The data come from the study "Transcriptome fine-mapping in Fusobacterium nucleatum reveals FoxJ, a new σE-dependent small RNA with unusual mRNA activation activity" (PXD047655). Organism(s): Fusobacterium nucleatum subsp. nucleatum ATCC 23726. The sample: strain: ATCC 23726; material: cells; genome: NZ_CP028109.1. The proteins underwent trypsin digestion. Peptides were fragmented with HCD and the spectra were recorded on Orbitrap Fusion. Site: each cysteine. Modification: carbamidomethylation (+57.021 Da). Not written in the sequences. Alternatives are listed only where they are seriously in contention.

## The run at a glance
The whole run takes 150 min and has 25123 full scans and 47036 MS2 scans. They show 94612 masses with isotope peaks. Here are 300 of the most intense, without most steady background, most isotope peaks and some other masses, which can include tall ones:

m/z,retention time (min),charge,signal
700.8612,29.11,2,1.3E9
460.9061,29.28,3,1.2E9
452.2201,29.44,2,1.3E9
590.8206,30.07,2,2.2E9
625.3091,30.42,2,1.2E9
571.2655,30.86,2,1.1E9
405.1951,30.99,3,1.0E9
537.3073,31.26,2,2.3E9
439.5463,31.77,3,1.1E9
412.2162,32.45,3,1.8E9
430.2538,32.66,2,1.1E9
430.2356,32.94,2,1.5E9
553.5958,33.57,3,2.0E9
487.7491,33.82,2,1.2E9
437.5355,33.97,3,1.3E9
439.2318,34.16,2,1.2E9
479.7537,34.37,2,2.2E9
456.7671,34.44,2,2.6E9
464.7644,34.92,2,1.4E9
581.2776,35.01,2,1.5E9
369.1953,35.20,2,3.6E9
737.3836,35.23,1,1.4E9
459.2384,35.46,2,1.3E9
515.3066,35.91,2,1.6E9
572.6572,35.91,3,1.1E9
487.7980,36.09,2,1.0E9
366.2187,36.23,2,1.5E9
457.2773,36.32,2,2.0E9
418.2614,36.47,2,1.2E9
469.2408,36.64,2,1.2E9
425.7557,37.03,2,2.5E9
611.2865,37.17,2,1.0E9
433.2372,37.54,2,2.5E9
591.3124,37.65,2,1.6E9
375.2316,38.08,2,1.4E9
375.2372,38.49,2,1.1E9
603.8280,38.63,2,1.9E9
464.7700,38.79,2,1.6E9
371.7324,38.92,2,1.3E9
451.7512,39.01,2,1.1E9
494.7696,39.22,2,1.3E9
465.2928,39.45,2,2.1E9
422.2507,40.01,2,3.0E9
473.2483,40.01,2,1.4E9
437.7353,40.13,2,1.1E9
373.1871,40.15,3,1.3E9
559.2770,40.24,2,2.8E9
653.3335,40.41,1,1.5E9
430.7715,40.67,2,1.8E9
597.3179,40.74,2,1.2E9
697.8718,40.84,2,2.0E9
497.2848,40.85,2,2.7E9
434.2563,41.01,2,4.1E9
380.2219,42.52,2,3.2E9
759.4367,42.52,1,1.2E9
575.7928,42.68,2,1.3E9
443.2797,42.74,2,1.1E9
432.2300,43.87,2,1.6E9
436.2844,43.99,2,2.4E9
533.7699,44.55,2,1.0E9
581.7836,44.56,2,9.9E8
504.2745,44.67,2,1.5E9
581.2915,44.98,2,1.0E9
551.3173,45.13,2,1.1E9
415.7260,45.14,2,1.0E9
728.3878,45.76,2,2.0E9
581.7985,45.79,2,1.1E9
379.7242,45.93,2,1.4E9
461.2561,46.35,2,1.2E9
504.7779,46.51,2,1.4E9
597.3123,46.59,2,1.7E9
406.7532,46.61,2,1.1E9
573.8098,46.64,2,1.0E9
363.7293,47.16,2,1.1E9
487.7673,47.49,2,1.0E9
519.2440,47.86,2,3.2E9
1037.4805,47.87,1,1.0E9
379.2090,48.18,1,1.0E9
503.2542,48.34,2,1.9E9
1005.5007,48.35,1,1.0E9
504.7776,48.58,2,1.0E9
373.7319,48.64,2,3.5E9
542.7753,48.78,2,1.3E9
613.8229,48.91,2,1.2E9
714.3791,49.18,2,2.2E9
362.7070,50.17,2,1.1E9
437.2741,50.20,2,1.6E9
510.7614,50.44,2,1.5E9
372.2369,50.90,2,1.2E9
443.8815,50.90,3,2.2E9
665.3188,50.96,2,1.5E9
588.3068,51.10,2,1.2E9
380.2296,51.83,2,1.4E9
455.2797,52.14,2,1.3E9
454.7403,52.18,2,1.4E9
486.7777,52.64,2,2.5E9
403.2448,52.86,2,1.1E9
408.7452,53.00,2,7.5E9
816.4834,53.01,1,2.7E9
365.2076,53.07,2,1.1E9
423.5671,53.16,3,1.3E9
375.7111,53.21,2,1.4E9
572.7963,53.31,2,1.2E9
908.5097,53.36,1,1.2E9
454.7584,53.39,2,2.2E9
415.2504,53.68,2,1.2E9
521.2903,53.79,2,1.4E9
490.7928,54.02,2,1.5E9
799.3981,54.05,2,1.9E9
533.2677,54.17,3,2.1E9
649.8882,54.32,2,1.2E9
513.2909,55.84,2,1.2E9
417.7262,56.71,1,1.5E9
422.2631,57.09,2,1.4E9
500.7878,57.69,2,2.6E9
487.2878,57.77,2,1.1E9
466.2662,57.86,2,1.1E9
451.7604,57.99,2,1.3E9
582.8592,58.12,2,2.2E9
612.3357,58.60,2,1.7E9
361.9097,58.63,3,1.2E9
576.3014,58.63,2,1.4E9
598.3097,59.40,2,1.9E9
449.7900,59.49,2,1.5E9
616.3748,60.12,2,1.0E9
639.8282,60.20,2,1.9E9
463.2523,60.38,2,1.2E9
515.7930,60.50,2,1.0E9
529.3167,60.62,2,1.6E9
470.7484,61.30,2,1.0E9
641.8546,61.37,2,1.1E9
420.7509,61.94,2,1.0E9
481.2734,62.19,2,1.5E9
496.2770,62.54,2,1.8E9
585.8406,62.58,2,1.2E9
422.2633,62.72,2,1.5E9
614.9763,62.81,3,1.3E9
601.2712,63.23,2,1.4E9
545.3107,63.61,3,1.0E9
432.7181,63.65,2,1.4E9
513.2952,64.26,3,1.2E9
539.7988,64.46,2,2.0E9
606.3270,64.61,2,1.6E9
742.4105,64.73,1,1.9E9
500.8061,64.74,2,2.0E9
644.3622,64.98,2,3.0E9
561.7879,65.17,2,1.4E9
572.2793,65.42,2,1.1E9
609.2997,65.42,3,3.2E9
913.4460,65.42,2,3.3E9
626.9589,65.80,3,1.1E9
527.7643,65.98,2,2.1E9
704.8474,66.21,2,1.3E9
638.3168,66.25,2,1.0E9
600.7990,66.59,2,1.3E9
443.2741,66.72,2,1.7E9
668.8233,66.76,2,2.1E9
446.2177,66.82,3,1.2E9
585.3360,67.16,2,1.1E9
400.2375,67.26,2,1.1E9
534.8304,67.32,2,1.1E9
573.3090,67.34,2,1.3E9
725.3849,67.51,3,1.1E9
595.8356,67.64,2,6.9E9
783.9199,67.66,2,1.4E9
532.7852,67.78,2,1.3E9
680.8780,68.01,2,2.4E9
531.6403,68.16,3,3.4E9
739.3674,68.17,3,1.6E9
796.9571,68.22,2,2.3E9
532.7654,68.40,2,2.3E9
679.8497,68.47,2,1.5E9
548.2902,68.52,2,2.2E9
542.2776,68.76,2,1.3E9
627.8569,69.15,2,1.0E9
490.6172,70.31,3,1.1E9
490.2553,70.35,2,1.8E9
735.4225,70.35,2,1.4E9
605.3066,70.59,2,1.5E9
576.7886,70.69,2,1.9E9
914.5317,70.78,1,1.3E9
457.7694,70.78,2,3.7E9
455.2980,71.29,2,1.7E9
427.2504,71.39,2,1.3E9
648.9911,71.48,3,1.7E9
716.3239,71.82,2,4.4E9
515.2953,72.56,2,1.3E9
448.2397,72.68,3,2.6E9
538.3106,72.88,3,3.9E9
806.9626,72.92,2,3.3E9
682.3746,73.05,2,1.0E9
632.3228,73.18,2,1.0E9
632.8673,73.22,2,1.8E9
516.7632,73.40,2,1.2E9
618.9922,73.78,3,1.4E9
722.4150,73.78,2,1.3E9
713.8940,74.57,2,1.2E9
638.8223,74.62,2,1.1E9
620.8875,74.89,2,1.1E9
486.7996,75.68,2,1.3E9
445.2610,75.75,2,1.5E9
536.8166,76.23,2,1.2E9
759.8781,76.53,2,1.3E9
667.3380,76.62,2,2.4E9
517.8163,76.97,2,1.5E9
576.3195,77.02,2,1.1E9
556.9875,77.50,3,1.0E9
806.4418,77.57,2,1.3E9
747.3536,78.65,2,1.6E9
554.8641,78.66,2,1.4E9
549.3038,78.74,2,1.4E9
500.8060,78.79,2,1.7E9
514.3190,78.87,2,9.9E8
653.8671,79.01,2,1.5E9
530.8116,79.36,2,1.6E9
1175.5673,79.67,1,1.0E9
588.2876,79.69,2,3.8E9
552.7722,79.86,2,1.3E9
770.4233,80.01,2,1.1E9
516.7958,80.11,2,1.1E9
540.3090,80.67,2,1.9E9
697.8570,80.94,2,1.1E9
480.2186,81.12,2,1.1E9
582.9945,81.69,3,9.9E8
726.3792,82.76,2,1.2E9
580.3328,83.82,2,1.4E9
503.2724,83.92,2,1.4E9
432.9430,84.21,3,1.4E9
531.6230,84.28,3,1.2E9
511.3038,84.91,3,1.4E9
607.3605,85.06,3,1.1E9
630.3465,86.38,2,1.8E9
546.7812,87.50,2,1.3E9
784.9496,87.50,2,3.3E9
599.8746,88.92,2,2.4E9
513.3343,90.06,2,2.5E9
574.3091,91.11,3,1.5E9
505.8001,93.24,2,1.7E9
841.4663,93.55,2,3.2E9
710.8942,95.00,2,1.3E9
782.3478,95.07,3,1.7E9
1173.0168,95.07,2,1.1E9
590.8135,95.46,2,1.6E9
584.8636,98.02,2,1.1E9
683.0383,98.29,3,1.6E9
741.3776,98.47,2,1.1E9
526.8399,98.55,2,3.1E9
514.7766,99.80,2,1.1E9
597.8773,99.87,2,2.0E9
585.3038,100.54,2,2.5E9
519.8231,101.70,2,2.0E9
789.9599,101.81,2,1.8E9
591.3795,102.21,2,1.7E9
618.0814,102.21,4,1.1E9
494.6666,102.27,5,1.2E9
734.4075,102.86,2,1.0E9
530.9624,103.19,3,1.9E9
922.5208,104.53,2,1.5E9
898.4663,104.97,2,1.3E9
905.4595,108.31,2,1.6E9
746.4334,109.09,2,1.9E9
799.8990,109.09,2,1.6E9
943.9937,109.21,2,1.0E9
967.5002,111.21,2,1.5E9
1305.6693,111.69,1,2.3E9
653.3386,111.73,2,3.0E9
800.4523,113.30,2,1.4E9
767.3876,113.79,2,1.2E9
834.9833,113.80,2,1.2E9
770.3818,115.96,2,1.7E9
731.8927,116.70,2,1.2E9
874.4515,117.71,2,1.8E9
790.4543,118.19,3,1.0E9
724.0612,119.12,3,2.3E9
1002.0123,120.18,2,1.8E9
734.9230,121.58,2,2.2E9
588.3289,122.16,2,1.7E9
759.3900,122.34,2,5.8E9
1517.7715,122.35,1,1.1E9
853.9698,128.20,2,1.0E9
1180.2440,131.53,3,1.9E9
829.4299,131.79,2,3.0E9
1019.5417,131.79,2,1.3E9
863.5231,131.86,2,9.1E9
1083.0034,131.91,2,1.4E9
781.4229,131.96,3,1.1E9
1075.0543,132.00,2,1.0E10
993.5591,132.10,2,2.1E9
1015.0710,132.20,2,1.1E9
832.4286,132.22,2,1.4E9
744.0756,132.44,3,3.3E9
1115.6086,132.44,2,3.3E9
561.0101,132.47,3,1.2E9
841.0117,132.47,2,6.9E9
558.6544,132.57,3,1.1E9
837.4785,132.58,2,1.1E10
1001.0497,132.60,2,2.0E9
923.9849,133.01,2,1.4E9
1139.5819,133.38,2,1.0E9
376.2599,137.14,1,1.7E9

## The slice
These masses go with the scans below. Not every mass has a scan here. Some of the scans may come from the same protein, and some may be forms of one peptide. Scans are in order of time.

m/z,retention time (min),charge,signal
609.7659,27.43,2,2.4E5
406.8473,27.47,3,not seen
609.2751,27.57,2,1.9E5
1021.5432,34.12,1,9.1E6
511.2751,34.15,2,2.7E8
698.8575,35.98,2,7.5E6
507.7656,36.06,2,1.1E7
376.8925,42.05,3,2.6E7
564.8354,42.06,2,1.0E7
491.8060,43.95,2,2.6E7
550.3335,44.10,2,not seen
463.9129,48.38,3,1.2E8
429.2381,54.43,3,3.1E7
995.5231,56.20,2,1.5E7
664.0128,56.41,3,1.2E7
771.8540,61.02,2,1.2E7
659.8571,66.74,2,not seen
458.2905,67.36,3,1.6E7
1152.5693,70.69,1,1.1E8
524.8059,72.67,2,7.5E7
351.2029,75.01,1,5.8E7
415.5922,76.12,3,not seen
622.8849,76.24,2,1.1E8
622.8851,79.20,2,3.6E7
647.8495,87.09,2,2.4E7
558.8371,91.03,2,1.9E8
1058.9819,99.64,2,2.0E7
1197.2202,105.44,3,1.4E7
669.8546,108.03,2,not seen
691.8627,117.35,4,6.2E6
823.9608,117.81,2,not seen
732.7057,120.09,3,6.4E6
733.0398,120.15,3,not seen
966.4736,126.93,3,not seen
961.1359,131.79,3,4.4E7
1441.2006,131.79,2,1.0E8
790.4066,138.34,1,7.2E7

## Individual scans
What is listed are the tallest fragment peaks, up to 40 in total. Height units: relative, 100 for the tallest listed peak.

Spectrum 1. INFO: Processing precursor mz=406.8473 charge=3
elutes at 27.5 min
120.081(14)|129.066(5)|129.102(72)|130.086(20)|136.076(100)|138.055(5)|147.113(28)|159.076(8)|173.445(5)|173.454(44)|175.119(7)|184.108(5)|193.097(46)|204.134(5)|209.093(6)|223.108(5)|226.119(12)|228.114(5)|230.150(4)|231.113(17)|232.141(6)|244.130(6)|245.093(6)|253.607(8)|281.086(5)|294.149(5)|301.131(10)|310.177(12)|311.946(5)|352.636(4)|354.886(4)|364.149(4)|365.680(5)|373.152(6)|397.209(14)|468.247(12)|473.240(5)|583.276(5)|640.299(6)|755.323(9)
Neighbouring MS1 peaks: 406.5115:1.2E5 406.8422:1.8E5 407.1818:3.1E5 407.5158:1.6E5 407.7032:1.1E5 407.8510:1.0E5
Assignments:
  147.113 y1
  310.177 y2
  397.209 y3
  468.247 y4
  583.276 y5
  640.299 y6
  755.323 y7
  129.102 y1-H2O
  130.086 y1-NH3
  193.097 a2
  159.076 internal AS
  244.130 internal DK
  136.076 Y immonium
Candidate: GYDKDGN(deam)ASYK
Certainty: 0.98
Alternative assignments: none
Source protein: Polysaccharide chain length determinant N-terminal domain-containing protein (HMPREF0397_1961, D5RFH6)

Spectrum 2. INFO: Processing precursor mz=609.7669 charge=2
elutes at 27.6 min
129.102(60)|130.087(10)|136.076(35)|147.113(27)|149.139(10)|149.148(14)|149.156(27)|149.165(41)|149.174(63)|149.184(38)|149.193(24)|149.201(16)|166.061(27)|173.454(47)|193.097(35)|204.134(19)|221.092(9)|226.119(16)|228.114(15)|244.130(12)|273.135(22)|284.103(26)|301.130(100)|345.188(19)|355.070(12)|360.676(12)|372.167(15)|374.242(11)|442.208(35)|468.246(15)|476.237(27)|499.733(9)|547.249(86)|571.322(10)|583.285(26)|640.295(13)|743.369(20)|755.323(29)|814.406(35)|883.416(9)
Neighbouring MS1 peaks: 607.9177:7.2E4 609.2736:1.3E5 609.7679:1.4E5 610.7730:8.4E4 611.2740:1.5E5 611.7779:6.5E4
Same neutral mass as scan 1, at another charge and at about the same time. Recurring here: scan 1's y1, y4, y6 and y7.
Assignments:
  147.113 y1
  468.246 y4
  640.295 y6
  755.323 y7
  883.416 y8
  442.208 y8^2
  221.092 b2
  129.102 y1-H2O
  130.087 y1-NH3
  193.097 a2
  136.076 Y immonium
Candidate: GYDKDGN(deam)ASYK
Certainty: 0.98
Alternative assignments: none
Source protein: Polysaccharide chain length determinant N-terminal domain-containing protein (HMPREF0397_1961, D5RFH6)

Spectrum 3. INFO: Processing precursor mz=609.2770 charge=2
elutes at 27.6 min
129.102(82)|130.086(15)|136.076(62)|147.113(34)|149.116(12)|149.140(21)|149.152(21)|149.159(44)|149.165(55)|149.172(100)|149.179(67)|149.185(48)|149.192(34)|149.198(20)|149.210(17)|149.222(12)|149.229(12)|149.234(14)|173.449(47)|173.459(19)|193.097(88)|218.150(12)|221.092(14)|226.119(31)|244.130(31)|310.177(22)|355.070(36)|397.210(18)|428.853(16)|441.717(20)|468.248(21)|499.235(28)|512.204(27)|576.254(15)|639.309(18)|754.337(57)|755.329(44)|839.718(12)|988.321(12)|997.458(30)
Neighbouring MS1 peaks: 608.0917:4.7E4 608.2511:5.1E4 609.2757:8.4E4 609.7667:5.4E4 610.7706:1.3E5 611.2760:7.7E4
Relative to scan 2, this peptide measures about 0.98 Da lighter. Recurring here: scan 2's b2, y1 and y4. Moved by the same mass, divided by the ion's charge: scan 2's y6 to 639.309, y7 to 754.337, y8^2 to 441.717.
Assignments:
  147.113 y1
  310.177 y2
  397.210 y3
  468.248 y4
  639.309 y6
  754.337 y7
  441.717 y8^2
  997.458 y9
  499.235 y9^2
  221.092 b2
  129.102 y1-H2O
  130.086 y1-NH3
  193.097 a2
  136.076 Y immonium
Candidate: GYDKDGNASYK
Certainty: 0.99
Alternative assignments: none
Source protein: Polysaccharide chain length determinant N-terminal domain-containing protein (HMPREF0397_1961, D5RFH6)

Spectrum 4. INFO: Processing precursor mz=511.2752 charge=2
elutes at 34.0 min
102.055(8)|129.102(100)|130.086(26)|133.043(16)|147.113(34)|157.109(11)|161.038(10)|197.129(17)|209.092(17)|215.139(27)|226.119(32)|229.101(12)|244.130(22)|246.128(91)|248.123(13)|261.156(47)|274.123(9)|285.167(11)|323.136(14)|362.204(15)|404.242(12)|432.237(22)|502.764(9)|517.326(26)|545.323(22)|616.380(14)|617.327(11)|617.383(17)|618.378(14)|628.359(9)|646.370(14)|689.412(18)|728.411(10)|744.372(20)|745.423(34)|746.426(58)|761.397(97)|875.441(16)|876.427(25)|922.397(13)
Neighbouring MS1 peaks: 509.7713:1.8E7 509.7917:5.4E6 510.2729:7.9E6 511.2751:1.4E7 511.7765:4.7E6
Assignments:
  147.113 y1
  261.156 y2
  285.167 b2
  432.237 b3
  545.323 b4
  646.370 b5
  761.397 b6
  875.441 b7
  129.102 y1-H2O
  130.086 y1-NH3
  244.130 y2-NH3
  628.359 b5-H2O
  744.372 b6-NH3
  404.242 a3
  517.326 a4
  618.378 a5
  502.764 precursor-NH3^2
Candidate: RQFLTDNK
Certainty: 0.99
Alternative assignments: none
Source protein: Polysaccharide chain length determinant N-terminal domain-containing protein (HMPREF0397_1961, D5RFH6)

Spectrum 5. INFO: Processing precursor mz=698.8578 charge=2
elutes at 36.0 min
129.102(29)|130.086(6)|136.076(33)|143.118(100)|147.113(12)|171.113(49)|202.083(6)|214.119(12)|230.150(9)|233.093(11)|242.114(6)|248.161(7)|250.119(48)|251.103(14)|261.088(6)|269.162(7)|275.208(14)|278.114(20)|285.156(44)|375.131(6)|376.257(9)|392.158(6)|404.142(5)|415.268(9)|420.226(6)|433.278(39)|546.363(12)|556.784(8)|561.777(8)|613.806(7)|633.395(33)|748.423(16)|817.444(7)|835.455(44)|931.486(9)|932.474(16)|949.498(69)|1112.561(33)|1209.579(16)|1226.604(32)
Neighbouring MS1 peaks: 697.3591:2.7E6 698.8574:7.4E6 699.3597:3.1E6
Assignments:
  147.113 y1
  275.208 y2
  376.257 y3
  433.278 y4
  546.363 y5
  633.395 y6
  748.423 y7
  835.455 y8
  949.498 y9
  1112.561 y10
  556.784 y10^2
  1226.604 y11
  613.806 y11^2
  171.113 b2
  285.156 b3
  129.102 y1-H2O
  130.086 y1-NH3
  415.268 y4-H2O
  817.444 y8-H2O
  931.486 y9-H2O
  932.474 y9-NH3
  1209.579 y11-NH3
  143.118 a2
  202.083 internal NS
  214.119 internal VN
  230.150 internal TK
  250.119 internal NY-CO
  278.114 internal NY
  392.158 internal NYN
  404.142 internal NSDS
  136.076 Y immonium
Candidate: AVNYNSDSIGTKK
Certainty: 0.99
Alternative assignments: none
Source protein: von Willebrand factor type A domain protein (HMPREF0397_0202, D5RAG7)

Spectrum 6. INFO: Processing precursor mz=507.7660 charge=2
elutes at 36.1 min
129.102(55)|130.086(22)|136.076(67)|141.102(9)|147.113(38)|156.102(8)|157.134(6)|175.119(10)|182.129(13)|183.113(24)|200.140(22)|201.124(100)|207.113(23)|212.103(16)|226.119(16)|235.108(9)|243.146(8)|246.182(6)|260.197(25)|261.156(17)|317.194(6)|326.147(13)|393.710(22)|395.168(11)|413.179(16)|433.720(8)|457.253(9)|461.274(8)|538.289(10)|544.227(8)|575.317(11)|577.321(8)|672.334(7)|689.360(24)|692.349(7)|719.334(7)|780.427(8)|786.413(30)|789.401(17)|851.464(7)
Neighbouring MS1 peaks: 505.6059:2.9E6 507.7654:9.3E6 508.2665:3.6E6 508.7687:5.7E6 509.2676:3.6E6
Assignments:
  147.113 y1
  260.197 y2
  538.289 y4
  780.427 y6
  851.464 y7
  235.108 b2
  129.102 y1-H2O
  130.086 y1-NH3
  207.113 a2
  136.076 Y immonium
Candidate: YANKYDLK
Certainty: 0.95
Alternative assignments: none
Source protein: Transcriptional regulator, Fis family (HMPREF0397_0406, D5RB21)
Likely also present: DIPNNSINK [z=2] - y2 261.156, y4 461.274, y5 575.317, y6 689.360, y7 786.413

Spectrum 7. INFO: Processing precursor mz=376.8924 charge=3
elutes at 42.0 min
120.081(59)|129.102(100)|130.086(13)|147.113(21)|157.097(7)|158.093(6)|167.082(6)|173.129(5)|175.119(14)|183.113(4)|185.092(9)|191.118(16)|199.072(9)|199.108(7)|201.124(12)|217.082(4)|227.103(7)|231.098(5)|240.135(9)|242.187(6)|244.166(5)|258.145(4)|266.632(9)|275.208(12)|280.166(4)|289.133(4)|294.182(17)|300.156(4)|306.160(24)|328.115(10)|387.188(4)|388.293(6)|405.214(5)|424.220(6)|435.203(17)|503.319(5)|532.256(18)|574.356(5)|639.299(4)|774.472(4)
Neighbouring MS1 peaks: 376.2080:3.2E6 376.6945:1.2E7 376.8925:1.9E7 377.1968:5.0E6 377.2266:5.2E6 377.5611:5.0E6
Assignments:
  147.113 y1
  275.208 y2
  388.293 y3
  503.319 y4
  574.356 y5
  774.472 y7
  258.145 b2
  129.102 y1-H2O
  130.086 y1-NH3
  240.135 b2-H2O
  424.220 b4-H2O
Candidate: EKPSLADLKK
Certainty: 0.99
Alternative assignments: none
Source protein: TonB family domain protein (tonB2, D5RCU5)

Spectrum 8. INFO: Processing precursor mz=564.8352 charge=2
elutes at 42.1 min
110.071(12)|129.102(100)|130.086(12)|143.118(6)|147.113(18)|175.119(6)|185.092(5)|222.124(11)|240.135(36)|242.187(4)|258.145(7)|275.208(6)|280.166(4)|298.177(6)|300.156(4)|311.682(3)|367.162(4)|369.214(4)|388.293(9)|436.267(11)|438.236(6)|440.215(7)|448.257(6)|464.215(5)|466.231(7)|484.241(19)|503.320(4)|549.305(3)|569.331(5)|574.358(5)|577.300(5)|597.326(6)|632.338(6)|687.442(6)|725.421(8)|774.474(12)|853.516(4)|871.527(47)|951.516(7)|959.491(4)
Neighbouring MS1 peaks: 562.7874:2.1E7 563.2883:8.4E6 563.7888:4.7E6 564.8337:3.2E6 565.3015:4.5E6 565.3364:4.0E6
Same neutral mass as scan 7, at another charge and at about the same time. The peaks in common include that scan's b2, y1, y2, y3, y4, y5 and y7.
Assignments:
  147.113 y1
  275.208 y2
  388.293 y3
  503.320 y4
  574.358 y5
  687.442 y6
  774.474 y7
  871.527 y8
  436.267 y8^2
  258.145 b2
  129.102 y1-H2O
  130.086 y1-NH3
  853.516 y8-H2O
  240.135 b2-H2O
  185.092 internal PS
  242.187 internal LK
  280.166 internal PSL-H2O
  298.177 internal PSL
  300.156 internal LAD
  369.214 internal PSLA
  484.241 internal PSLAD
  597.326 internal PSLADL
Candidate: EKPSLADLKK
Certainty: 0.99
Alternative assignments: none
Source protein: TonB family domain protein (tonB2, D5RCU5)

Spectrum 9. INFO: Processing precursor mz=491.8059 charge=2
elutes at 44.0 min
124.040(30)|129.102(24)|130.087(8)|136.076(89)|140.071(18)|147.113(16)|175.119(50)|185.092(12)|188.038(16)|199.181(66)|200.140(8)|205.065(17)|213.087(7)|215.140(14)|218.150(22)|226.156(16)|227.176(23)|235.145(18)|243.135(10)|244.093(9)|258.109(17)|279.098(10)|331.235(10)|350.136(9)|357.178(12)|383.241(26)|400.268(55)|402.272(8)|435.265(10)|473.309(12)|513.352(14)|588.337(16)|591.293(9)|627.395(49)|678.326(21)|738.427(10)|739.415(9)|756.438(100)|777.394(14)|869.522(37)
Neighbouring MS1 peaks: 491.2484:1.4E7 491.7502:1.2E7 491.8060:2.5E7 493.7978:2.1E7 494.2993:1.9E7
Assignments:
  175.119 y1
  400.268 y3
  513.352 y4
  627.395 y5
  756.438 y6
  869.522 y7
  435.265 y7^2
  227.176 b2
  383.241 y3-NH3
  738.427 y6-H2O
  739.415 y6-NH3
  199.181 a2
  215.140 internal LE-CO
  226.156 internal PK
  243.135 internal LE
  244.093 internal EN
  357.178 internal LEN
Candidate: ILENIPKR
Certainty: 0.99
Alternative assignments: none
Source protein: Polysaccharide chain length determinant N-terminal domain-containing protein (HMPREF0397_1961, D5RFH6)
Likely also present: ETYDAALAK [z=2] - y1 147.113, y2 218.150, y3 331.235, y4 402.272, y5 473.309, y6 588.337

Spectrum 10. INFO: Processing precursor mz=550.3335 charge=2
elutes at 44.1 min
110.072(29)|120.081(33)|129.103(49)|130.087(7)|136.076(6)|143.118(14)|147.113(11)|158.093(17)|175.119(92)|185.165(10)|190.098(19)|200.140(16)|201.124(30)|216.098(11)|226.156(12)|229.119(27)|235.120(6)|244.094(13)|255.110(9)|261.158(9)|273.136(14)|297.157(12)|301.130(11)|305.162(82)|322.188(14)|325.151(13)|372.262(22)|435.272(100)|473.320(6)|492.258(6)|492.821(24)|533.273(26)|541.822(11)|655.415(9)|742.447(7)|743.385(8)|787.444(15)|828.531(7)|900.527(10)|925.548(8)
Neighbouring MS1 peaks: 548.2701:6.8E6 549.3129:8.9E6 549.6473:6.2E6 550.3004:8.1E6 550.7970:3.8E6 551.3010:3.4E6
Assignments:
  175.119 y1
  473.320 y4
  828.531 y7
  492.821 y8^2
  925.548 b8
  158.093 y1-NH3
  255.110 b2-NH3
  541.822 precursor-NH3^2
Candidate: DRLIEGLKR
Certainty: 0.99
Alternative assignments: none
Source protein: Transcriptional regulator, Fis family (HMPREF0397_0406, D5RB21)

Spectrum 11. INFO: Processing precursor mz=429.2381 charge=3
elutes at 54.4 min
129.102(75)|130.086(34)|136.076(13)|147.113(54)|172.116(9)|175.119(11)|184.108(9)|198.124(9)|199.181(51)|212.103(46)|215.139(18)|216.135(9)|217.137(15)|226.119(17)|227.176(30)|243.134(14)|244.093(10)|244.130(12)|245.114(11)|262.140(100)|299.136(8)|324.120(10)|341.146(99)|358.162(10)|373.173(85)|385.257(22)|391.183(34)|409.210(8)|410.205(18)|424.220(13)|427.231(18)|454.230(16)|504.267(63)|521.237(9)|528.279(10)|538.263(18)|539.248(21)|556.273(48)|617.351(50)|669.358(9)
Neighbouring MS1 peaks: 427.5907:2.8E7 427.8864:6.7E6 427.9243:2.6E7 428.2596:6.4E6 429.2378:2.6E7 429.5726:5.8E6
Assignments:
  147.113 y1
  262.140 y2
  391.183 y3
  504.267 y4
  617.351 y5
  216.135 b2
  427.231 b4
  556.273 b5
  669.358 b6
  129.102 y1-H2O
  130.086 y1-NH3
  244.130 y2-H2O
  245.114 y2-NH3
  373.173 y3-H2O
  198.124 b2-H2O
  410.205 b4-NH3
  538.263 b5-H2O
  539.248 b5-NH3
  528.279 a5
  184.108 internal PN-CO
  199.181 internal IL-CO
  212.103 internal PN
  215.139 internal EI-CO
  227.176 internal IL
  243.134 internal EI
  244.093 internal NE
  299.136 internal SPN
  341.146 internal PNE
  358.162 internal LED
  454.230 internal PNEI
Candidate: KSPNEILLEDK
Certainty: 0.99
Alternative assignments: none
Source protein: Polysaccharide chain length determinant N-terminal domain-containing protein (HMPREF0397_1961, D5RFH6)

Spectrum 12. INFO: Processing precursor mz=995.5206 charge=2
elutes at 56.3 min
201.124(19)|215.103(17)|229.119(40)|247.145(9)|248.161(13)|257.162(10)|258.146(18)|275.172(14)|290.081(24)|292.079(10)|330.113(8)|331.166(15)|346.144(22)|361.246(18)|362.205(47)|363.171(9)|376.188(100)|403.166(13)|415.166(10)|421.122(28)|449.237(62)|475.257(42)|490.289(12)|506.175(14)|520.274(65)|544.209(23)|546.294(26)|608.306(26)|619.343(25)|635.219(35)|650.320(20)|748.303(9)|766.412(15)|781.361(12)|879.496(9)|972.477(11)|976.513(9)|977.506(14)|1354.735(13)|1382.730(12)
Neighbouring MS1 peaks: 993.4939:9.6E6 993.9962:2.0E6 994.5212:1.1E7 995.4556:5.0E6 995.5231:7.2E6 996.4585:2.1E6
Assignments:
  608.306 y5
  972.477 b8
  1382.730 b12
  1354.735 a12
Candidate: RENSEIKDSPIIPNSYK
Certainty: 0.60
Alternative assignments: none
Source protein: Polysaccharide chain length determinant N-terminal domain-containing protein (HMPREF0397_1961, D5RFH6), if the peptide is right

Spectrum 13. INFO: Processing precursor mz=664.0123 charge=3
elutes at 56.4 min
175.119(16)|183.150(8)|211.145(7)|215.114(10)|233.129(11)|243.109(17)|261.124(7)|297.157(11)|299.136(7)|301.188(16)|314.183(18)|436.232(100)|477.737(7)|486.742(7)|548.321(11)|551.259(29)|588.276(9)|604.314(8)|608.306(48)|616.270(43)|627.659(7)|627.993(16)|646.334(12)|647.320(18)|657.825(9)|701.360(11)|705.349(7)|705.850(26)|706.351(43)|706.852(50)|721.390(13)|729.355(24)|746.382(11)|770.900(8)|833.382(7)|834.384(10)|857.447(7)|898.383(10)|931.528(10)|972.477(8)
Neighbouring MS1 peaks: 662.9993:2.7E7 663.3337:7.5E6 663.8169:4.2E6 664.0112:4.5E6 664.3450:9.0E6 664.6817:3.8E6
Assignments:
  608.306 y5
  721.390 y6
  931.528 y8
  616.270 b5
  729.355 b6
  857.447 b7
  972.477 b8
  486.742 b8^2
  477.737 b8-H2O^2
  588.276 a5
  701.360 a6
  299.136 internal PNS
Candidate: RENSEIKDSPIIPNSYK
Certainty: 0.90
Alternative assignments: none
Source protein: Polysaccharide chain length determinant N-terminal domain-containing protein (HMPREF0397_1961, D5RFH6)

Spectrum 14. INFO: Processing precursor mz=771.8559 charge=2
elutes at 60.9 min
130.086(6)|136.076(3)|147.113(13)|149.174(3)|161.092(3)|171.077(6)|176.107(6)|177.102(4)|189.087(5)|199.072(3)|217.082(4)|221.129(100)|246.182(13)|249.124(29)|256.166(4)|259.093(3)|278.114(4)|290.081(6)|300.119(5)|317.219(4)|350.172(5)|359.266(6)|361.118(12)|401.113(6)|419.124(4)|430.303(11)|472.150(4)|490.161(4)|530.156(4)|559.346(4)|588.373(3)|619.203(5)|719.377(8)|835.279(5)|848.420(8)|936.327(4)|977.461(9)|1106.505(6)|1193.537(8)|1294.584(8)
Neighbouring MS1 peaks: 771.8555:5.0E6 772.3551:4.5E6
Assignments:
  147.113 y1
  246.182 y2
  359.266 y3
  430.303 y4
  559.346 y5
  719.377 y6
  848.420 y7
  977.461 y8
  1106.505 y9
  1193.537 y10
  1294.584 y11
  249.124 b2
  350.172 b3
  130.086 y1-NH3
  221.129 a2
  161.092 internal TS-CO
  171.077 internal TS-H2O
  189.087 internal TS
  199.072 internal SE-H2O
  217.082 internal SE
  259.093 internal EE
  290.081 internal EC
  361.118 internal CEA
  401.113 internal EEC-H2O
  419.124 internal EEC
  490.161 internal ECEA
Candidate: TFTSEEECEAIVK
Certainty: 0.99
Alternative assignments: none
Source protein: Transcriptional regulator, Fis family (HMPREF0397_0406, D5RB21)

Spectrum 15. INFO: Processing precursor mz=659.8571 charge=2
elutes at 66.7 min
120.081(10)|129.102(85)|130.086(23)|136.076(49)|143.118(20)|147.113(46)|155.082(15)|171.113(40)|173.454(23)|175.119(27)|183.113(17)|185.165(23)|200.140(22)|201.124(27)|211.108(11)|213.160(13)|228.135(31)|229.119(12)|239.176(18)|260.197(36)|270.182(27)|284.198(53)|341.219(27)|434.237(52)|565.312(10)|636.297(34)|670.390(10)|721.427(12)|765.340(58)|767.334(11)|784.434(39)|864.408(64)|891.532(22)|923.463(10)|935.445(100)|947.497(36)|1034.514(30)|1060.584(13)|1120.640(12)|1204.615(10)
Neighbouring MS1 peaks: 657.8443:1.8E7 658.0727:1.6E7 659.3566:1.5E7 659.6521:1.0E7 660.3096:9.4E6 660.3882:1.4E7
Assignments:
  175.119 y1
  434.237 y4
  636.297 y6
  765.340 y7
  864.408 y8
  935.445 y9
  1034.514 y10
  1204.615 y12
  171.113 b2
  284.198 b3
  143.118 a2
  185.165 internal LV-CO
  201.124 internal VE-CO
  211.108 internal VE-H2O
  213.160 internal LV
  229.119 internal VE
  270.182 internal GLV
  341.219 internal GLVA
Candidate: IGLVAVESDASTR isolated at M+1
Certainty: 0.99
Alternative assignments: none
Source protein: TonB family domain protein (tonB2, D5RCU5)

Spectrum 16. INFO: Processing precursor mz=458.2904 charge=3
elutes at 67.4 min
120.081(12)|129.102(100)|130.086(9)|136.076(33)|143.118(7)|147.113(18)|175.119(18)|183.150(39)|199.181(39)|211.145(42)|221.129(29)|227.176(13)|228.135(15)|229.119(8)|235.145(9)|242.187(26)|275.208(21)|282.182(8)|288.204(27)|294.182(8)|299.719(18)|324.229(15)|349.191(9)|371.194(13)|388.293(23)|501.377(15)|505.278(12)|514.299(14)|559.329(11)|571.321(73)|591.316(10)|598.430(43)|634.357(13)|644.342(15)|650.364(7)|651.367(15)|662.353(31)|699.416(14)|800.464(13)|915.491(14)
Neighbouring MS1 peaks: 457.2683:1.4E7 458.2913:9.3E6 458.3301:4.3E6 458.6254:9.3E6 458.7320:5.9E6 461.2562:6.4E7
Assignments:
  147.113 y1
  275.208 y2
  388.293 y3
  501.377 y4
  598.430 y5
  299.719 y5^2
  591.316 b5
  662.353 b6
  129.102 y1-H2O
  130.086 y1-NH3
  644.342 b6-H2O
  634.357 a6
  282.182 internal AIP
  324.229 internal IPI
  371.194 internal LEGA
  136.076 Y immonium
Candidate: KYLEGAIPILKK
Certainty: 0.99
Alternative assignments: none
Source protein: Polysaccharide chain length determinant N-terminal domain-containing protein (HMPREF0397_1961, D5RFH6)
Likely also present: GGILLDTKGPEIR [z=3] - y1 175.119, b3 228.135, y2 288.204, y4 514.299, y5 571.321, y6 699.416, y7 800.464, y8 915.491

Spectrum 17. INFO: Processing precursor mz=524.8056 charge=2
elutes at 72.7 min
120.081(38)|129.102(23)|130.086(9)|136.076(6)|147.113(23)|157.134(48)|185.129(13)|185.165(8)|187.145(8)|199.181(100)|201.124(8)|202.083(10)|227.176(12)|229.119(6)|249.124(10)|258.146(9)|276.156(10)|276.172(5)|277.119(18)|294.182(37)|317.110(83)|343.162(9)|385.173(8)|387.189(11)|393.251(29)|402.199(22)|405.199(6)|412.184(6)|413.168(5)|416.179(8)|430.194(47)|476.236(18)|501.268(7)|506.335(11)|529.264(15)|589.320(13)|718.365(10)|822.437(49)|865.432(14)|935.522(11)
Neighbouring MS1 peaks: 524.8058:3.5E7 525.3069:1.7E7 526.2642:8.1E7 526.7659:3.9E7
Assignments:
  147.113 y1
  294.182 y2
  393.251 y3
  506.335 y4
  822.437 y7
  935.522 y8
  227.176 b2
  129.102 y1-H2O
  130.086 y1-NH3
  276.172 y2-H2O
  199.181 a2
  201.124 internal IS
  202.083 internal SN
  229.119 internal DI
  317.110 internal SND
  343.162 internal NDI
  430.194 internal ISND
  120.081 F immonium
Candidate: IISNDIVFK
Certainty: 0.99
Alternative assignments: none
Source protein: Transcriptional regulator, Fis family (HMPREF0397_0406, D5RB21)

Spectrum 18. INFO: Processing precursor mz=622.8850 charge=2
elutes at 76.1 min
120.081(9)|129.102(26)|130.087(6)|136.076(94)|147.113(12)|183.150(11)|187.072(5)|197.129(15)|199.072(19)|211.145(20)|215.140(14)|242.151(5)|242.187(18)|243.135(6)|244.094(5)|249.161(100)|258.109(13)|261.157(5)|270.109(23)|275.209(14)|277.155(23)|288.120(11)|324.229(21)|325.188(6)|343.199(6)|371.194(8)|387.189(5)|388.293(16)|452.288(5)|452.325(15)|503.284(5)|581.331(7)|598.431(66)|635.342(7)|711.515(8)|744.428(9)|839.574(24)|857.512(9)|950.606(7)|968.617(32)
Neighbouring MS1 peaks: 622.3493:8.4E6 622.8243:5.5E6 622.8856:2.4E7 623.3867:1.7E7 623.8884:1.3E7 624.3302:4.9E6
Relative to scan 16, the neutral mass is about 128.09 Da lighter. Recurring here: scan 16's y1, y2, y3 and y5.
Assignments:
  147.113 y1
  275.209 y2
  388.293 y3
  598.431 y5
  711.515 y6
  839.574 y8
  968.617 y9
  277.155 b2
  129.102 y1-H2O
  130.087 y1-NH3
  950.606 y9-H2O
  249.161 a2
  183.150 internal IP-CO
  187.072 internal EG
  211.145 internal IP
  215.140 internal LE-CO
  242.151 internal GAI
  242.187 internal LK
  243.135 internal LE
  258.109 internal EGA
  324.229 internal IPI
  371.194 internal LEGA
  452.325 internal PILK
  136.076 Y immonium
Candidate: YLEGAIPILKK
Certainty: 0.99
Alternative assignments: none
Source protein: Polysaccharide chain length determinant N-terminal domain-containing protein (HMPREF0397_1961, D5RFH6)
Likely also present: DTAVILQDQLK [z=2] - b3 288.120, b4 387.189, y4 503.284, y6 744.428, y7 857.512

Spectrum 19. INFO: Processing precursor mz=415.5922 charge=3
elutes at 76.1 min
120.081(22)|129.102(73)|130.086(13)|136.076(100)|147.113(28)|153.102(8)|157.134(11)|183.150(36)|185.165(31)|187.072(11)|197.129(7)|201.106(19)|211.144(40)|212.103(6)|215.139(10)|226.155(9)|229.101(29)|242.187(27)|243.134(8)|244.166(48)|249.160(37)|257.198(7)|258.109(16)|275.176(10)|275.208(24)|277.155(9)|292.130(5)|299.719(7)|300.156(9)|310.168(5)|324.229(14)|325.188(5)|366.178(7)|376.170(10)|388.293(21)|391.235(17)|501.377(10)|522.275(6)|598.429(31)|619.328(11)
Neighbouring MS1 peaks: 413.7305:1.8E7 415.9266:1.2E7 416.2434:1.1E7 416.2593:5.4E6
Same neutral mass as scan 18, at another charge and at about the same time. Shared peaks include that scan's b2, y1, y2, y3 and y5.
Assignments:
  147.113 y1
  275.208 y2
  388.293 y3
  501.377 y4
  598.429 y5
  299.719 y5^2
  277.155 b2
  129.102 y1-H2O
  130.086 y1-NH3
  257.198 y2-H2O
  249.160 a2
  258.109 internal EGA
  300.156 internal LEG
  324.229 internal IPI
  136.076 Y immonium
Candidate: YLEGAIPILKK
Certainty: 0.99
Alternative assignments: none
Source protein: Polysaccharide chain length determinant N-terminal domain-containing protein (HMPREF0397_1961, D5RFH6)

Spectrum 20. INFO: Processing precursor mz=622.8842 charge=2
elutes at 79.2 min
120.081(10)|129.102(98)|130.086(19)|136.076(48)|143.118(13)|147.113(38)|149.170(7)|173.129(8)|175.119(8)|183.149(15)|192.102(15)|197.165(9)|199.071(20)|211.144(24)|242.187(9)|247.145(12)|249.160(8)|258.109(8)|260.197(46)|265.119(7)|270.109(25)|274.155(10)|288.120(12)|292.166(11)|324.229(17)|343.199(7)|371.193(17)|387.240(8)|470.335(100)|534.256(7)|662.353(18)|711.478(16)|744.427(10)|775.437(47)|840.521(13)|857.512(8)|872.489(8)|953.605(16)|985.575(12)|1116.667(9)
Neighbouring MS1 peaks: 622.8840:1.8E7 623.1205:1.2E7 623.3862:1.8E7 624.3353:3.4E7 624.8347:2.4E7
Compared with scan 16, this peptide measures about 128.10 Da lighter. The peaks in common include that scan's b6 and y1. Moved by the same mass: that scan's y3 to 260.197 (y2 here), y5 to 470.335 (y4 here).
Assignments:
  147.113 y1
  260.197 y2
  470.335 y4
  711.478 y7
  840.521 y8
  953.605 y9
  1116.667 y10
  292.166 b2
  662.353 b6
  775.437 b7
  872.489 b8
  985.575 b9
  129.102 y1-H2O
  130.086 y1-NH3
  242.187 y2-H2O
  274.155 b2-H2O
  387.240 b3-H2O
  183.149 internal IP-CO
  211.144 internal IP
  258.109 internal EGA
  324.229 internal IPI
  371.193 internal LEGA
  136.076 Y immonium
Candidate: KYLEGAIPILK
Certainty: 0.99
Alternative assignments: none
Source protein: Polysaccharide chain length determinant N-terminal domain-containing protein (HMPREF0397_1961, D5RFH6)

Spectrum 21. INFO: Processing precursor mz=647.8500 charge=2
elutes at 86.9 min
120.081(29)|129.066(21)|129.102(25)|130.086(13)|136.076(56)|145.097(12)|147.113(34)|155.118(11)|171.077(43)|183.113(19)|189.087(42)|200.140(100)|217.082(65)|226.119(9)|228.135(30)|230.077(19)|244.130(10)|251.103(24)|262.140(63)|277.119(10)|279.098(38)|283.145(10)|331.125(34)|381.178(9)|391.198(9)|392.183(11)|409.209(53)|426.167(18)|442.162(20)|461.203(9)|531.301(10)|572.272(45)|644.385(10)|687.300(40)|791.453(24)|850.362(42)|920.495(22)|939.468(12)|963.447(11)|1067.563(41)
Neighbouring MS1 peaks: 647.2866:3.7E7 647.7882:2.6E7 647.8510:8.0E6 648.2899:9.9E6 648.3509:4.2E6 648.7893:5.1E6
Assignments:
  147.113 y1
  531.301 y4
  644.385 y5
  791.453 y6
  920.495 y7
  1067.563 y8
  228.135 b2
  129.102 y1-H2O
  130.086 y1-NH3
  200.140 a2
  120.081 F immonium
Candidate: NIFEFINNRK
Certainty: 0.99
Alternative assignments: none
Source protein: Polysaccharide chain length determinant N-terminal domain-containing protein (HMPREF0397_1961, D5RFH6)
Likely also present: TDNLYDYFDK [z=2] - b2 217.082, y2 262.140, b3 331.125, y3 409.209, y4 572.272, y5 687.300, y6 850.362, y7 963.447

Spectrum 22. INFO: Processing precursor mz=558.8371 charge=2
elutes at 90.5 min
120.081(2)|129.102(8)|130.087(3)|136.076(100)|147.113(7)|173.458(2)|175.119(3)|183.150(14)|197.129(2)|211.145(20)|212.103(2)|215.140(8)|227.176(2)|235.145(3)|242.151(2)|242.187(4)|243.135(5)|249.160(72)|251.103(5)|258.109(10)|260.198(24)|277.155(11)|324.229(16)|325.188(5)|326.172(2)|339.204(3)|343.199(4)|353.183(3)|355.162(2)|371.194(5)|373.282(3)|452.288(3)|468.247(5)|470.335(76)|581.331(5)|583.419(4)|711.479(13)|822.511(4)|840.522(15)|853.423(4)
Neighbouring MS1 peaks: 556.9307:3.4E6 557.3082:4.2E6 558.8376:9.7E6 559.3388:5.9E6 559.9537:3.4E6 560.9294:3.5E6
Compared with scan 20, the neutral mass is about 128.09 Da lighter. Recurring here: scan 20's y1, y2, y4, y7 and y8.
Assignments:
  147.113 y1
  260.198 y2
  373.282 y3
  470.335 y4
  583.419 y5
  711.479 y7
  840.522 y8
  277.155 b2
  129.102 y1-H2O
  130.087 y1-NH3
  242.187 y2-H2O
  822.511 y8-H2O
  249.160 a2
  183.150 internal IP-CO
  211.145 internal IP
  215.140 internal LE-CO
  227.176 internal IL
  242.151 internal GAI
  243.135 internal LE
  258.109 internal EGA
  324.229 internal IPI
  339.204 internal GAIP
  371.194 internal LEGA
  136.076 Y immonium
Candidate: YLEGAIPILK
Certainty: 0.99
Alternative assignments: none
Source protein: Polysaccharide chain length determinant N-terminal domain-containing protein (HMPREF0397_1961, D5RFH6)

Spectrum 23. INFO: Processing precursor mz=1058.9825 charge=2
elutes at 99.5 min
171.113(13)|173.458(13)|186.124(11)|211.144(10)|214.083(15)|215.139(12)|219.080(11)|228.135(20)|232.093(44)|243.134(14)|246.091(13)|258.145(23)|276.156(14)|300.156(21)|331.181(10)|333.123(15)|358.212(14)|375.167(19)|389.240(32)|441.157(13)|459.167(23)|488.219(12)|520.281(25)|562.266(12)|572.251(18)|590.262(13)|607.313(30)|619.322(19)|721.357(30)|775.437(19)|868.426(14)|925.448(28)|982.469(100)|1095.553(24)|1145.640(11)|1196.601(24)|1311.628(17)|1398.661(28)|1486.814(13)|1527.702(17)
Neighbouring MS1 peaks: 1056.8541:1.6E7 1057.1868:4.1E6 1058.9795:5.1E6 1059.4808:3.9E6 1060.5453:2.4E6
Assignments:
  276.156 y2
  389.240 y3
  520.281 y4
  607.313 y5
  721.357 y6
  868.426 y7
  925.448 y8
  982.469 y9
  1095.553 y10
  1196.601 y11
  1311.628 y12
  1398.661 y13
  1527.702 y14
  232.093 b3
  590.262 b7
  258.145 y2-H2O
  214.083 b3-H2O
  459.167 b6-H2O
  572.251 b7-H2O
  562.266 a7
  171.113 internal GL
  215.139 internal TI
  219.080 internal SM
  228.135 internal GGL
  243.134 internal LE
  246.091 internal MGG
  300.156 internal GLE
  333.123 internal NSM
Candidate: SGSMGGLESDTIGGFNSMLEK
Certainty: 0.99
Alternative assignments: none
Source protein: von Willebrand factor type A domain protein (HMPREF0397_0202, D5RAG7)

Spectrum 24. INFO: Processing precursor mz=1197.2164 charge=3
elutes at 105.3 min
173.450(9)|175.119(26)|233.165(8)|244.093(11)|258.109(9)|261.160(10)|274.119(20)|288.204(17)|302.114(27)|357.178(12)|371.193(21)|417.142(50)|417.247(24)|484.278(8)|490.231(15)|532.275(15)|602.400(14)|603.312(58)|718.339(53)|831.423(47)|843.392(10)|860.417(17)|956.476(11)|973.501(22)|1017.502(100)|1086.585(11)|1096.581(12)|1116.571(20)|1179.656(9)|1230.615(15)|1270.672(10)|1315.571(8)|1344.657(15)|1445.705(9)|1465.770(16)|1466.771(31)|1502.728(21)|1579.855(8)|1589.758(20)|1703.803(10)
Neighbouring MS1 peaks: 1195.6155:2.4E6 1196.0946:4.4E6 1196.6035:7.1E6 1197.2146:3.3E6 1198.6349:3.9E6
Assignments: none
Candidate: none found

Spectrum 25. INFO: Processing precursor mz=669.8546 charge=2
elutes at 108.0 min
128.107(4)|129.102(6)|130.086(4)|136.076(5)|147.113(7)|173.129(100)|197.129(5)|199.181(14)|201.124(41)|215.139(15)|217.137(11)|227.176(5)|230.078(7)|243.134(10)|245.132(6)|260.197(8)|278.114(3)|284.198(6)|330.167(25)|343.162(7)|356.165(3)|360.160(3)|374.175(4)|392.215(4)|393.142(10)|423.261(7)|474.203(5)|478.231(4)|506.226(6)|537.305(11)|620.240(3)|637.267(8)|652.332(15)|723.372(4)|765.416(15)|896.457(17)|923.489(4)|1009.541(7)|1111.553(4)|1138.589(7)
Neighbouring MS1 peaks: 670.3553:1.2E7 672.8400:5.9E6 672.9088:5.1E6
Assignments:
  147.113 y1
  260.197 y2
  423.261 y3
  537.305 y4
  652.332 y5
  765.416 y6
  896.457 y7
  1009.541 y8
  1138.589 y9
  201.124 b2
  330.167 b3
  129.102 y1-H2O
  130.086 y1-NH3
  173.129 a2
  215.139 internal IE-CO
  217.137 internal IM-CO
  230.078 internal DN
  243.134 internal IE
  245.132 internal IM
  278.114 internal NY
  343.162 internal IDN
  356.165 internal EIM-H2O
  360.160 internal MID
  374.175 internal EIM
  393.142 internal DNY
  474.203 internal MIDN
  506.226 internal IDNY
  136.076 Y immonium
Candidate: SIEIMIDNYLK
Certainty: 0.99
Alternative assignments: none
Source protein: Transcriptional regulator, Fis family (HMPREF0397_0406, D5RB21)

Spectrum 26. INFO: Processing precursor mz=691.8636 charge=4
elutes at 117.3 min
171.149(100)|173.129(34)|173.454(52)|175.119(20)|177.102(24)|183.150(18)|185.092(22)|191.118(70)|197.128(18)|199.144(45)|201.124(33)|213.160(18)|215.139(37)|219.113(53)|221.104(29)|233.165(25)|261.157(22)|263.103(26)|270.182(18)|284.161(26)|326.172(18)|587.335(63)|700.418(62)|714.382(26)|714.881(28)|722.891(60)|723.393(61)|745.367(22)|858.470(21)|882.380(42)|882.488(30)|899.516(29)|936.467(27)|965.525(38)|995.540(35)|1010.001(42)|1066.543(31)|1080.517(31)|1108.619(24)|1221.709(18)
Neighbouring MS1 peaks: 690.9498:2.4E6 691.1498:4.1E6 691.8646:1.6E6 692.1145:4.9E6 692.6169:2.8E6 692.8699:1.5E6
Assignments:
  261.157 y2
  995.540 y8
  1108.619 y9
  1221.709 y10
  936.467 y15^2
  1010.001 y16^2
  1066.543 y17^2
  219.113 b2
  191.118 a2
Candidate: AFITTVLFDDQYELLHDRVNINK
Certainty: 0.90
Alternative assignments: none
Source protein: von Willebrand factor type A domain protein (HMPREF0397_0202, D5RAG7)

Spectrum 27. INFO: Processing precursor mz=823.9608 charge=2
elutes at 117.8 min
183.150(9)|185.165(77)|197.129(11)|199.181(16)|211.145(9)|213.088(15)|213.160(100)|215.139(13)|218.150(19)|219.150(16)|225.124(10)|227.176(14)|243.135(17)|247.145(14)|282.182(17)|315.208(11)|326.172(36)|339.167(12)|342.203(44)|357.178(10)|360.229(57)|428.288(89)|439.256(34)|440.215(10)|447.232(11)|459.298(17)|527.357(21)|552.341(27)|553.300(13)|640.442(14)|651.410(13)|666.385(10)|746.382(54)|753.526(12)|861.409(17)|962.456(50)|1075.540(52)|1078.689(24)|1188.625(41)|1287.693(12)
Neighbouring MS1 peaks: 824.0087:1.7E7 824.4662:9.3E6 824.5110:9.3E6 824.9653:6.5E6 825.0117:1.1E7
Assignments:
  447.232 y4
  746.382 y7
  861.409 y8
  962.456 y9
  1075.540 y10
  1188.625 y11
  1287.693 y12
  213.160 b2
  360.229 b3
  459.298 b4
  185.165 a2
  197.129 internal IT-H2O
  199.181 internal II-CO
  215.139 internal IT
  219.150 internal FV-CO
  225.124 internal LE-H2O
  227.176 internal II
  243.135 internal LE
  247.145 internal FV
  339.167 internal LEN-H2O
  357.178 internal LEN
Candidate: VLFVIITDGLENASR
Certainty: 0.99
Alternative assignments: none
Source protein: von Willebrand factor type A domain protein (HMPREF0397_0202, D5RAG7)
Likely also present: VIELNPDIIIVPIAK [z=2] - y2 218.150, b3 342.203, y4 428.288, y5 527.357, y6 640.442, b6 666.385, y7 753.526, y10 1078.689

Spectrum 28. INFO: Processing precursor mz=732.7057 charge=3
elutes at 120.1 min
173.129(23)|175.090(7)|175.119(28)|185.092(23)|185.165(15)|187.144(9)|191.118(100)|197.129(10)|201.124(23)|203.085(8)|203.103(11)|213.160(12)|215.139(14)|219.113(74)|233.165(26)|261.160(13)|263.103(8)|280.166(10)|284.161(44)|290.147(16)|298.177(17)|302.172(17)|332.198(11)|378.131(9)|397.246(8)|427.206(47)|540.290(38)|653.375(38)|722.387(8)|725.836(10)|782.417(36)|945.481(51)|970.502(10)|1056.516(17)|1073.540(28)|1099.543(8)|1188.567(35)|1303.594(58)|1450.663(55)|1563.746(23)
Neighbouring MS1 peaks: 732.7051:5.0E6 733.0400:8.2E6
Compared with scan 26, this peptide measures about 568.33 Da lighter. Shared peaks include that scan's b2. Moved by the same mass, divided by the ion's charge: scan 26's y8 to 427.206 (y3 here), y9 to 540.290 (y4 here), y10 to 653.375 (y5 here), y16^2 to 725.836 (y11^2 here).
Assignments:
  175.119 y1
  290.147 y2
  427.206 y3
  540.290 y4
  653.375 y5
  782.417 y6
  945.481 y7
  1073.540 y8
  1188.567 y9
  1303.594 y10
  1450.663 y11
  725.836 y11^2
  1563.746 y12
  219.113 b2
  332.198 b3
  1056.516 y8-NH3
  191.118 a2
  173.129 internal TV-CO
  185.092 internal TT-H2O
  185.165 internal VL-CO
  187.144 internal IT-CO
  197.129 internal IT-H2O
  201.124 internal TV
  203.103 internal TT
  213.160 internal VL
  215.139 internal IT
  233.165 internal FI-CO
  261.160 internal FI
  263.103 internal FD
  284.161 internal TTV-H2O
  302.172 internal TTV
  378.131 internal FDD
Candidate: AFITTVLFDDQYELLHDR
Certainty: 0.99
Alternative assignments: none
Source protein: von Willebrand factor type A domain protein (HMPREF0397_0202, D5RAG7)

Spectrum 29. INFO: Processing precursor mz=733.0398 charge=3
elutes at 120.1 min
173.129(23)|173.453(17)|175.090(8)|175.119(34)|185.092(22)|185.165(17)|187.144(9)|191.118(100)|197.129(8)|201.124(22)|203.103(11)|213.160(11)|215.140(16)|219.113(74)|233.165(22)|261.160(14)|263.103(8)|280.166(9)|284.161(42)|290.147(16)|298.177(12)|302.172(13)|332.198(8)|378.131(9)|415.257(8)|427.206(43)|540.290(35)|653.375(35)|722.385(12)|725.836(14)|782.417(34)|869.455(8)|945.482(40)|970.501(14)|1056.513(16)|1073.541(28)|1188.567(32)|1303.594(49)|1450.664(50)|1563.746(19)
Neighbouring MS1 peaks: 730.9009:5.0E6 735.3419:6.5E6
Assignments:
  175.119 y1
  290.147 y2
  427.206 y3
  540.290 y4
  653.375 y5
  782.417 y6
  945.482 y7
  1073.541 y8
  1188.567 y9
  1303.594 y10
  1450.664 y11
  725.836 y11^2
  1563.746 y12
  219.113 b2
  332.198 b3
  1056.513 y8-NH3
  191.118 a2
  173.129 internal TV-CO
  185.092 internal TT-H2O
  185.165 internal VL-CO
  187.144 internal IT-CO
  197.129 internal IT-H2O
  201.124 internal TV
  203.103 internal TT
  213.160 internal VL
  215.140 internal IT
  233.165 internal FI-CO
  261.160 internal FI
  263.103 internal FD
  284.161 internal TTV-H2O
  302.172 internal TTV
  378.131 internal FDD
  415.257 internal ITTV
Candidate: AFITTVLFDDQYELLHDR isolated at M+1
Certainty: 0.99
Alternative assignments: none
Source protein: von Willebrand factor type A domain protein (HMPREF0397_0202, D5RAG7)

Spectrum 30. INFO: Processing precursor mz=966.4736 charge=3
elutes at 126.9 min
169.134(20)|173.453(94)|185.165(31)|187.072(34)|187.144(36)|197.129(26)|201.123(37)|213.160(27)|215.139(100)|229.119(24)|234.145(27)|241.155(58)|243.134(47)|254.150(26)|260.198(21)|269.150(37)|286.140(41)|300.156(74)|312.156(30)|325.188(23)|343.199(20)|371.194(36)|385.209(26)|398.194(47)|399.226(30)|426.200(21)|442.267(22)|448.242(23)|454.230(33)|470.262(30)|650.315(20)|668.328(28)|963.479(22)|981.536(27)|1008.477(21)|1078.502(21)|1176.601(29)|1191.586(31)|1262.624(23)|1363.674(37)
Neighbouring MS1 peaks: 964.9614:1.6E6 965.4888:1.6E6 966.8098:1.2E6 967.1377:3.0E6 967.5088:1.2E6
Assignments:
  260.198 y2
  269.150 y4^2
  1008.477 y8
  243.134 b2
  668.328 b6-H2O
  215.139 a2
Candidate: ELIDNTIVGEVVITDMM(ox)NNENNYLK
Certainty: 0.35
Alternative assignments: ELIDNTIVGEVVITDM(ox)MNNENNYLK (0.25)
The fragments leave the site open.
Source protein: Polysaccharide chain length determinant N-terminal domain-containing protein (HMPREF0397_1961, D5RFH6), if the peptide is right

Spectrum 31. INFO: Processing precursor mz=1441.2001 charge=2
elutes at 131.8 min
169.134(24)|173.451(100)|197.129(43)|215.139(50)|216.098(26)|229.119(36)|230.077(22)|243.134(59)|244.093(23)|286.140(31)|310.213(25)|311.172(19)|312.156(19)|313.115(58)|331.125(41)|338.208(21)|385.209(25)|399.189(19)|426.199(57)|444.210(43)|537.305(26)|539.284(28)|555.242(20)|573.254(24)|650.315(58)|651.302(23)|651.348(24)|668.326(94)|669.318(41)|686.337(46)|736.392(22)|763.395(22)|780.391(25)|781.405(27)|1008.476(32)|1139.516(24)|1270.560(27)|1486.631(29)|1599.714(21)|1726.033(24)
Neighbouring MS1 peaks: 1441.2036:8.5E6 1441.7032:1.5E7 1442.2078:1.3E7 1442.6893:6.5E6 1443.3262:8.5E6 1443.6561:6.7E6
Assignments:
  537.305 y4
  651.348 y5
  780.391 y6
  1008.476 y8
  1139.516 y9
  1270.560 y10
  1486.631 y12
  1599.714 y13
  243.134 b2
  686.337 b6
  338.208 b3-H2O
  668.326 b6-H2O
  781.405 b7-H2O
  215.139 a2
  286.140 internal VGE
  313.115 internal DNT-H2O
  331.125 internal DNT
  385.209 internal VGEV
  444.210 internal IDNT
Candidate: ELIDNTIVGEVVITDMMNNENNYLK
Certainty: 0.90
Alternative assignments: none
Source protein: Polysaccharide chain length determinant N-terminal domain-containing protein (HMPREF0397_1961, D5RFH6)

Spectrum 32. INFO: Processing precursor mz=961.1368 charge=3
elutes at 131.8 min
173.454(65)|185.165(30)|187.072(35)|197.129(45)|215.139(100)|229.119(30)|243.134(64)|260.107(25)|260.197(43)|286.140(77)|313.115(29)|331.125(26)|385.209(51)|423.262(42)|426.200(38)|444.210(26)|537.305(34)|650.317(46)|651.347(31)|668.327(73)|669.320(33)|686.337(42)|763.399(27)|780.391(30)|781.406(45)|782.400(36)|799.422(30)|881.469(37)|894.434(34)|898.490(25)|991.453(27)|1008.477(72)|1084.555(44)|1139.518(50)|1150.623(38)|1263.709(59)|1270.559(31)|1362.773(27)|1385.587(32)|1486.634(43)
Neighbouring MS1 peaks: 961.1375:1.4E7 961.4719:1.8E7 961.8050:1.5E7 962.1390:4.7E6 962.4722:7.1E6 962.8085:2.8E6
Same neutral mass as scan 31, in a different charge state and at about the same time. Recurring here: scan 31's b6, y4, y5, y6, y8, y9, y10 and y12.
Assignments:
  260.197 y2
  423.262 y3
  537.305 y4
  651.347 y5
  780.391 y6
  894.434 y7
  1008.477 y8
  1139.518 y9
  1270.559 y10
  1385.587 y11
  1486.634 y12
  243.134 b2
  686.337 b6
  799.422 b7
  898.490 b8
  1084.555 b10
  991.453 y8-NH3
  668.327 b6-H2O
  781.406 b7-H2O
  782.400 b7-NH3
  881.469 b8-NH3
  215.139 a2
  187.072 internal GE
  229.119 internal ID
  286.140 internal VGE
  313.115 internal DNT-H2O
  331.125 internal DNT
  385.209 internal VGEV
  444.210 internal IDNT
Candidate: ELIDNTIVGEVVITDMMNNENNYLK
Certainty: 0.99
Alternative assignments: none
Source protein: Polysaccharide chain length determinant N-terminal domain-containing protein (HMPREF0397_1961, D5RFH6)

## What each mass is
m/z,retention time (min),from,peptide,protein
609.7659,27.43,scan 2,GYDKDGN(deam)ASYK,Polysaccharide chain length determinant N-terminal domain-containing protein (D5RFH6)
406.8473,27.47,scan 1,GYDKDGN(deam)ASYK,Polysaccharide chain length determinant N-terminal domain-containing protein (D5RFH6)
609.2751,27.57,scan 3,GYDKDGNASYK,Polysaccharide chain length determinant N-terminal domain-containing protein (D5RFH6)
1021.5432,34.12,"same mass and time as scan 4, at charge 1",RQFLTDNK,Polysaccharide chain length determinant N-terminal domain-containing protein (D5RFH6)
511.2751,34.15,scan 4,RQFLTDNK,Polysaccharide chain length determinant N-terminal domain-containing protein (D5RFH6)
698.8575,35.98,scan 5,AVNYNSDSIGTKK,von Willebrand factor type A domain protein (D5RAG7)
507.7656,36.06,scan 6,YANKYDLK,"Transcriptional regulator, Fis family (D5RB21)"
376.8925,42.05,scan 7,EKPSLADLKK,tonB2
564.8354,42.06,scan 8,EKPSLADLKK,tonB2
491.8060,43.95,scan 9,ILENIPKR,Polysaccharide chain length determinant N-terminal domain-containing protein (D5RFH6)
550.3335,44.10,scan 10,DRLIEGLKR,"Transcriptional regulator, Fis family (D5RB21)"
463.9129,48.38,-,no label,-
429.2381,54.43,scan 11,KSPNEILLEDK,Polysaccharide chain length determinant N-terminal domain-containing protein (D5RFH6)
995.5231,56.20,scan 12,RENSEIKDSPIIPNSYK (uncertain),"Polysaccharide chain length determinant N-terminal domain-containing protein (D5RFH6), if the peptide is right"
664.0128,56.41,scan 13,RENSEIKDSPIIPNSYK,Polysaccharide chain length determinant N-terminal domain-containing protein (D5RFH6)
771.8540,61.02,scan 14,TFTSEEECEAIVK,"Transcriptional regulator, Fis family (D5RB21)"
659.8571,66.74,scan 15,IGLVAVESDASTR isolated at M+1,tonB2
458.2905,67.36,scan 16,KYLEGAIPILKK,Polysaccharide chain length determinant N-terminal domain-containing protein (D5RFH6)
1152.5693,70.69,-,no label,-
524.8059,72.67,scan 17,IISNDIVFK,"Transcriptional regulator, Fis family (D5RB21)"
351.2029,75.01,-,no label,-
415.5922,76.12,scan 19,YLEGAIPILKK,Polysaccharide chain length determinant N-terminal domain-containing protein (D5RFH6)
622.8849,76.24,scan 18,YLEGAIPILKK,Polysaccharide chain length determinant N-terminal domain-containing protein (D5RFH6)
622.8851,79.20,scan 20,KYLEGAIPILK,Polysaccharide chain length determinant N-terminal domain-containing protein (D5RFH6)
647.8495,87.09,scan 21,NIFEFINNRK,Polysaccharide chain length determinant N-terminal domain-containing protein (D5RFH6)
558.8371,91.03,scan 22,YLEGAIPILK,Polysaccharide chain length determinant N-terminal domain-containing protein (D5RFH6)
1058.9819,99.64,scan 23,SGSMGGLESDTIGGFNSMLEK,von Willebrand factor type A domain protein (D5RAG7)
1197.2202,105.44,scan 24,no label,-
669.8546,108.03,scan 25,SIEIMIDNYLK,"Transcriptional regulator, Fis family (D5RB21)"
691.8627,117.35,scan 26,AFITTVLFDDQYELLHDRVNINK,von Willebrand factor type A domain protein (D5RAG7)
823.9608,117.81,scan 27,VLFVIITDGLENASR,von Willebrand factor type A domain protein (D5RAG7)
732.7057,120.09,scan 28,AFITTVLFDDQYELLHDR,von Willebrand factor type A domain protein (D5RAG7)
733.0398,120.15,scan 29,AFITTVLFDDQYELLHDR isolated at M+1,von Willebrand factor type A domain protein (D5RAG7)
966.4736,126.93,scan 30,ELIDNTIVGEVVITDMM(ox)NNENNYLK (only a guess),"Polysaccharide chain length determinant N-terminal domain-containing protein (D5RFH6), if the peptide is right"
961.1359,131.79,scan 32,ELIDNTIVGEVVITDMMNNENNYLK,Polysaccharide chain length determinant N-terminal domain-containing protein (D5RFH6)
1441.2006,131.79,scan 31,ELIDNTIVGEVVITDMMNNENNYLK,Polysaccharide chain length determinant N-terminal domain-containing protein (D5RFH6)
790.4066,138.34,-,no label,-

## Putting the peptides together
- Scans 1, 2, 3, 4, 9, 11, 13, 16, 18, 19, 20, 21, 22, 31 and 32: 11 peptides of Polysaccharide chain length determinant N-terminal domain-containing protein (HMPREF0397_1961, D5RFH6). These scans cover residues 87-97, 127-158, 166-176 and 192-238 of its 330 residues. Scans 12 and 30 may belong here too.
- Scans 5, 23, 26, 27, 28 and 29: 5 peptides of von Willebrand factor type A domain protein (HMPREF0397_0202, D5RAG7). These scans cover residues 43-63, 71-93, 137-151 and 196-208 of its 244 residues.
- Scans 6, 10, 14, 17 and 25: 5 peptides of Transcriptional regulator, Fis family (HMPREF0397_0406, D5RB21). These scans cover residues 111-132, 151-158, 195-205 and 226-234 of its 265 residues.
- Scans 7, 8 and 15: 2 peptides of TonB family domain protein (tonB2, D5RCU5). These scans cover residues 42-54 and 118-127 of its 266 residues.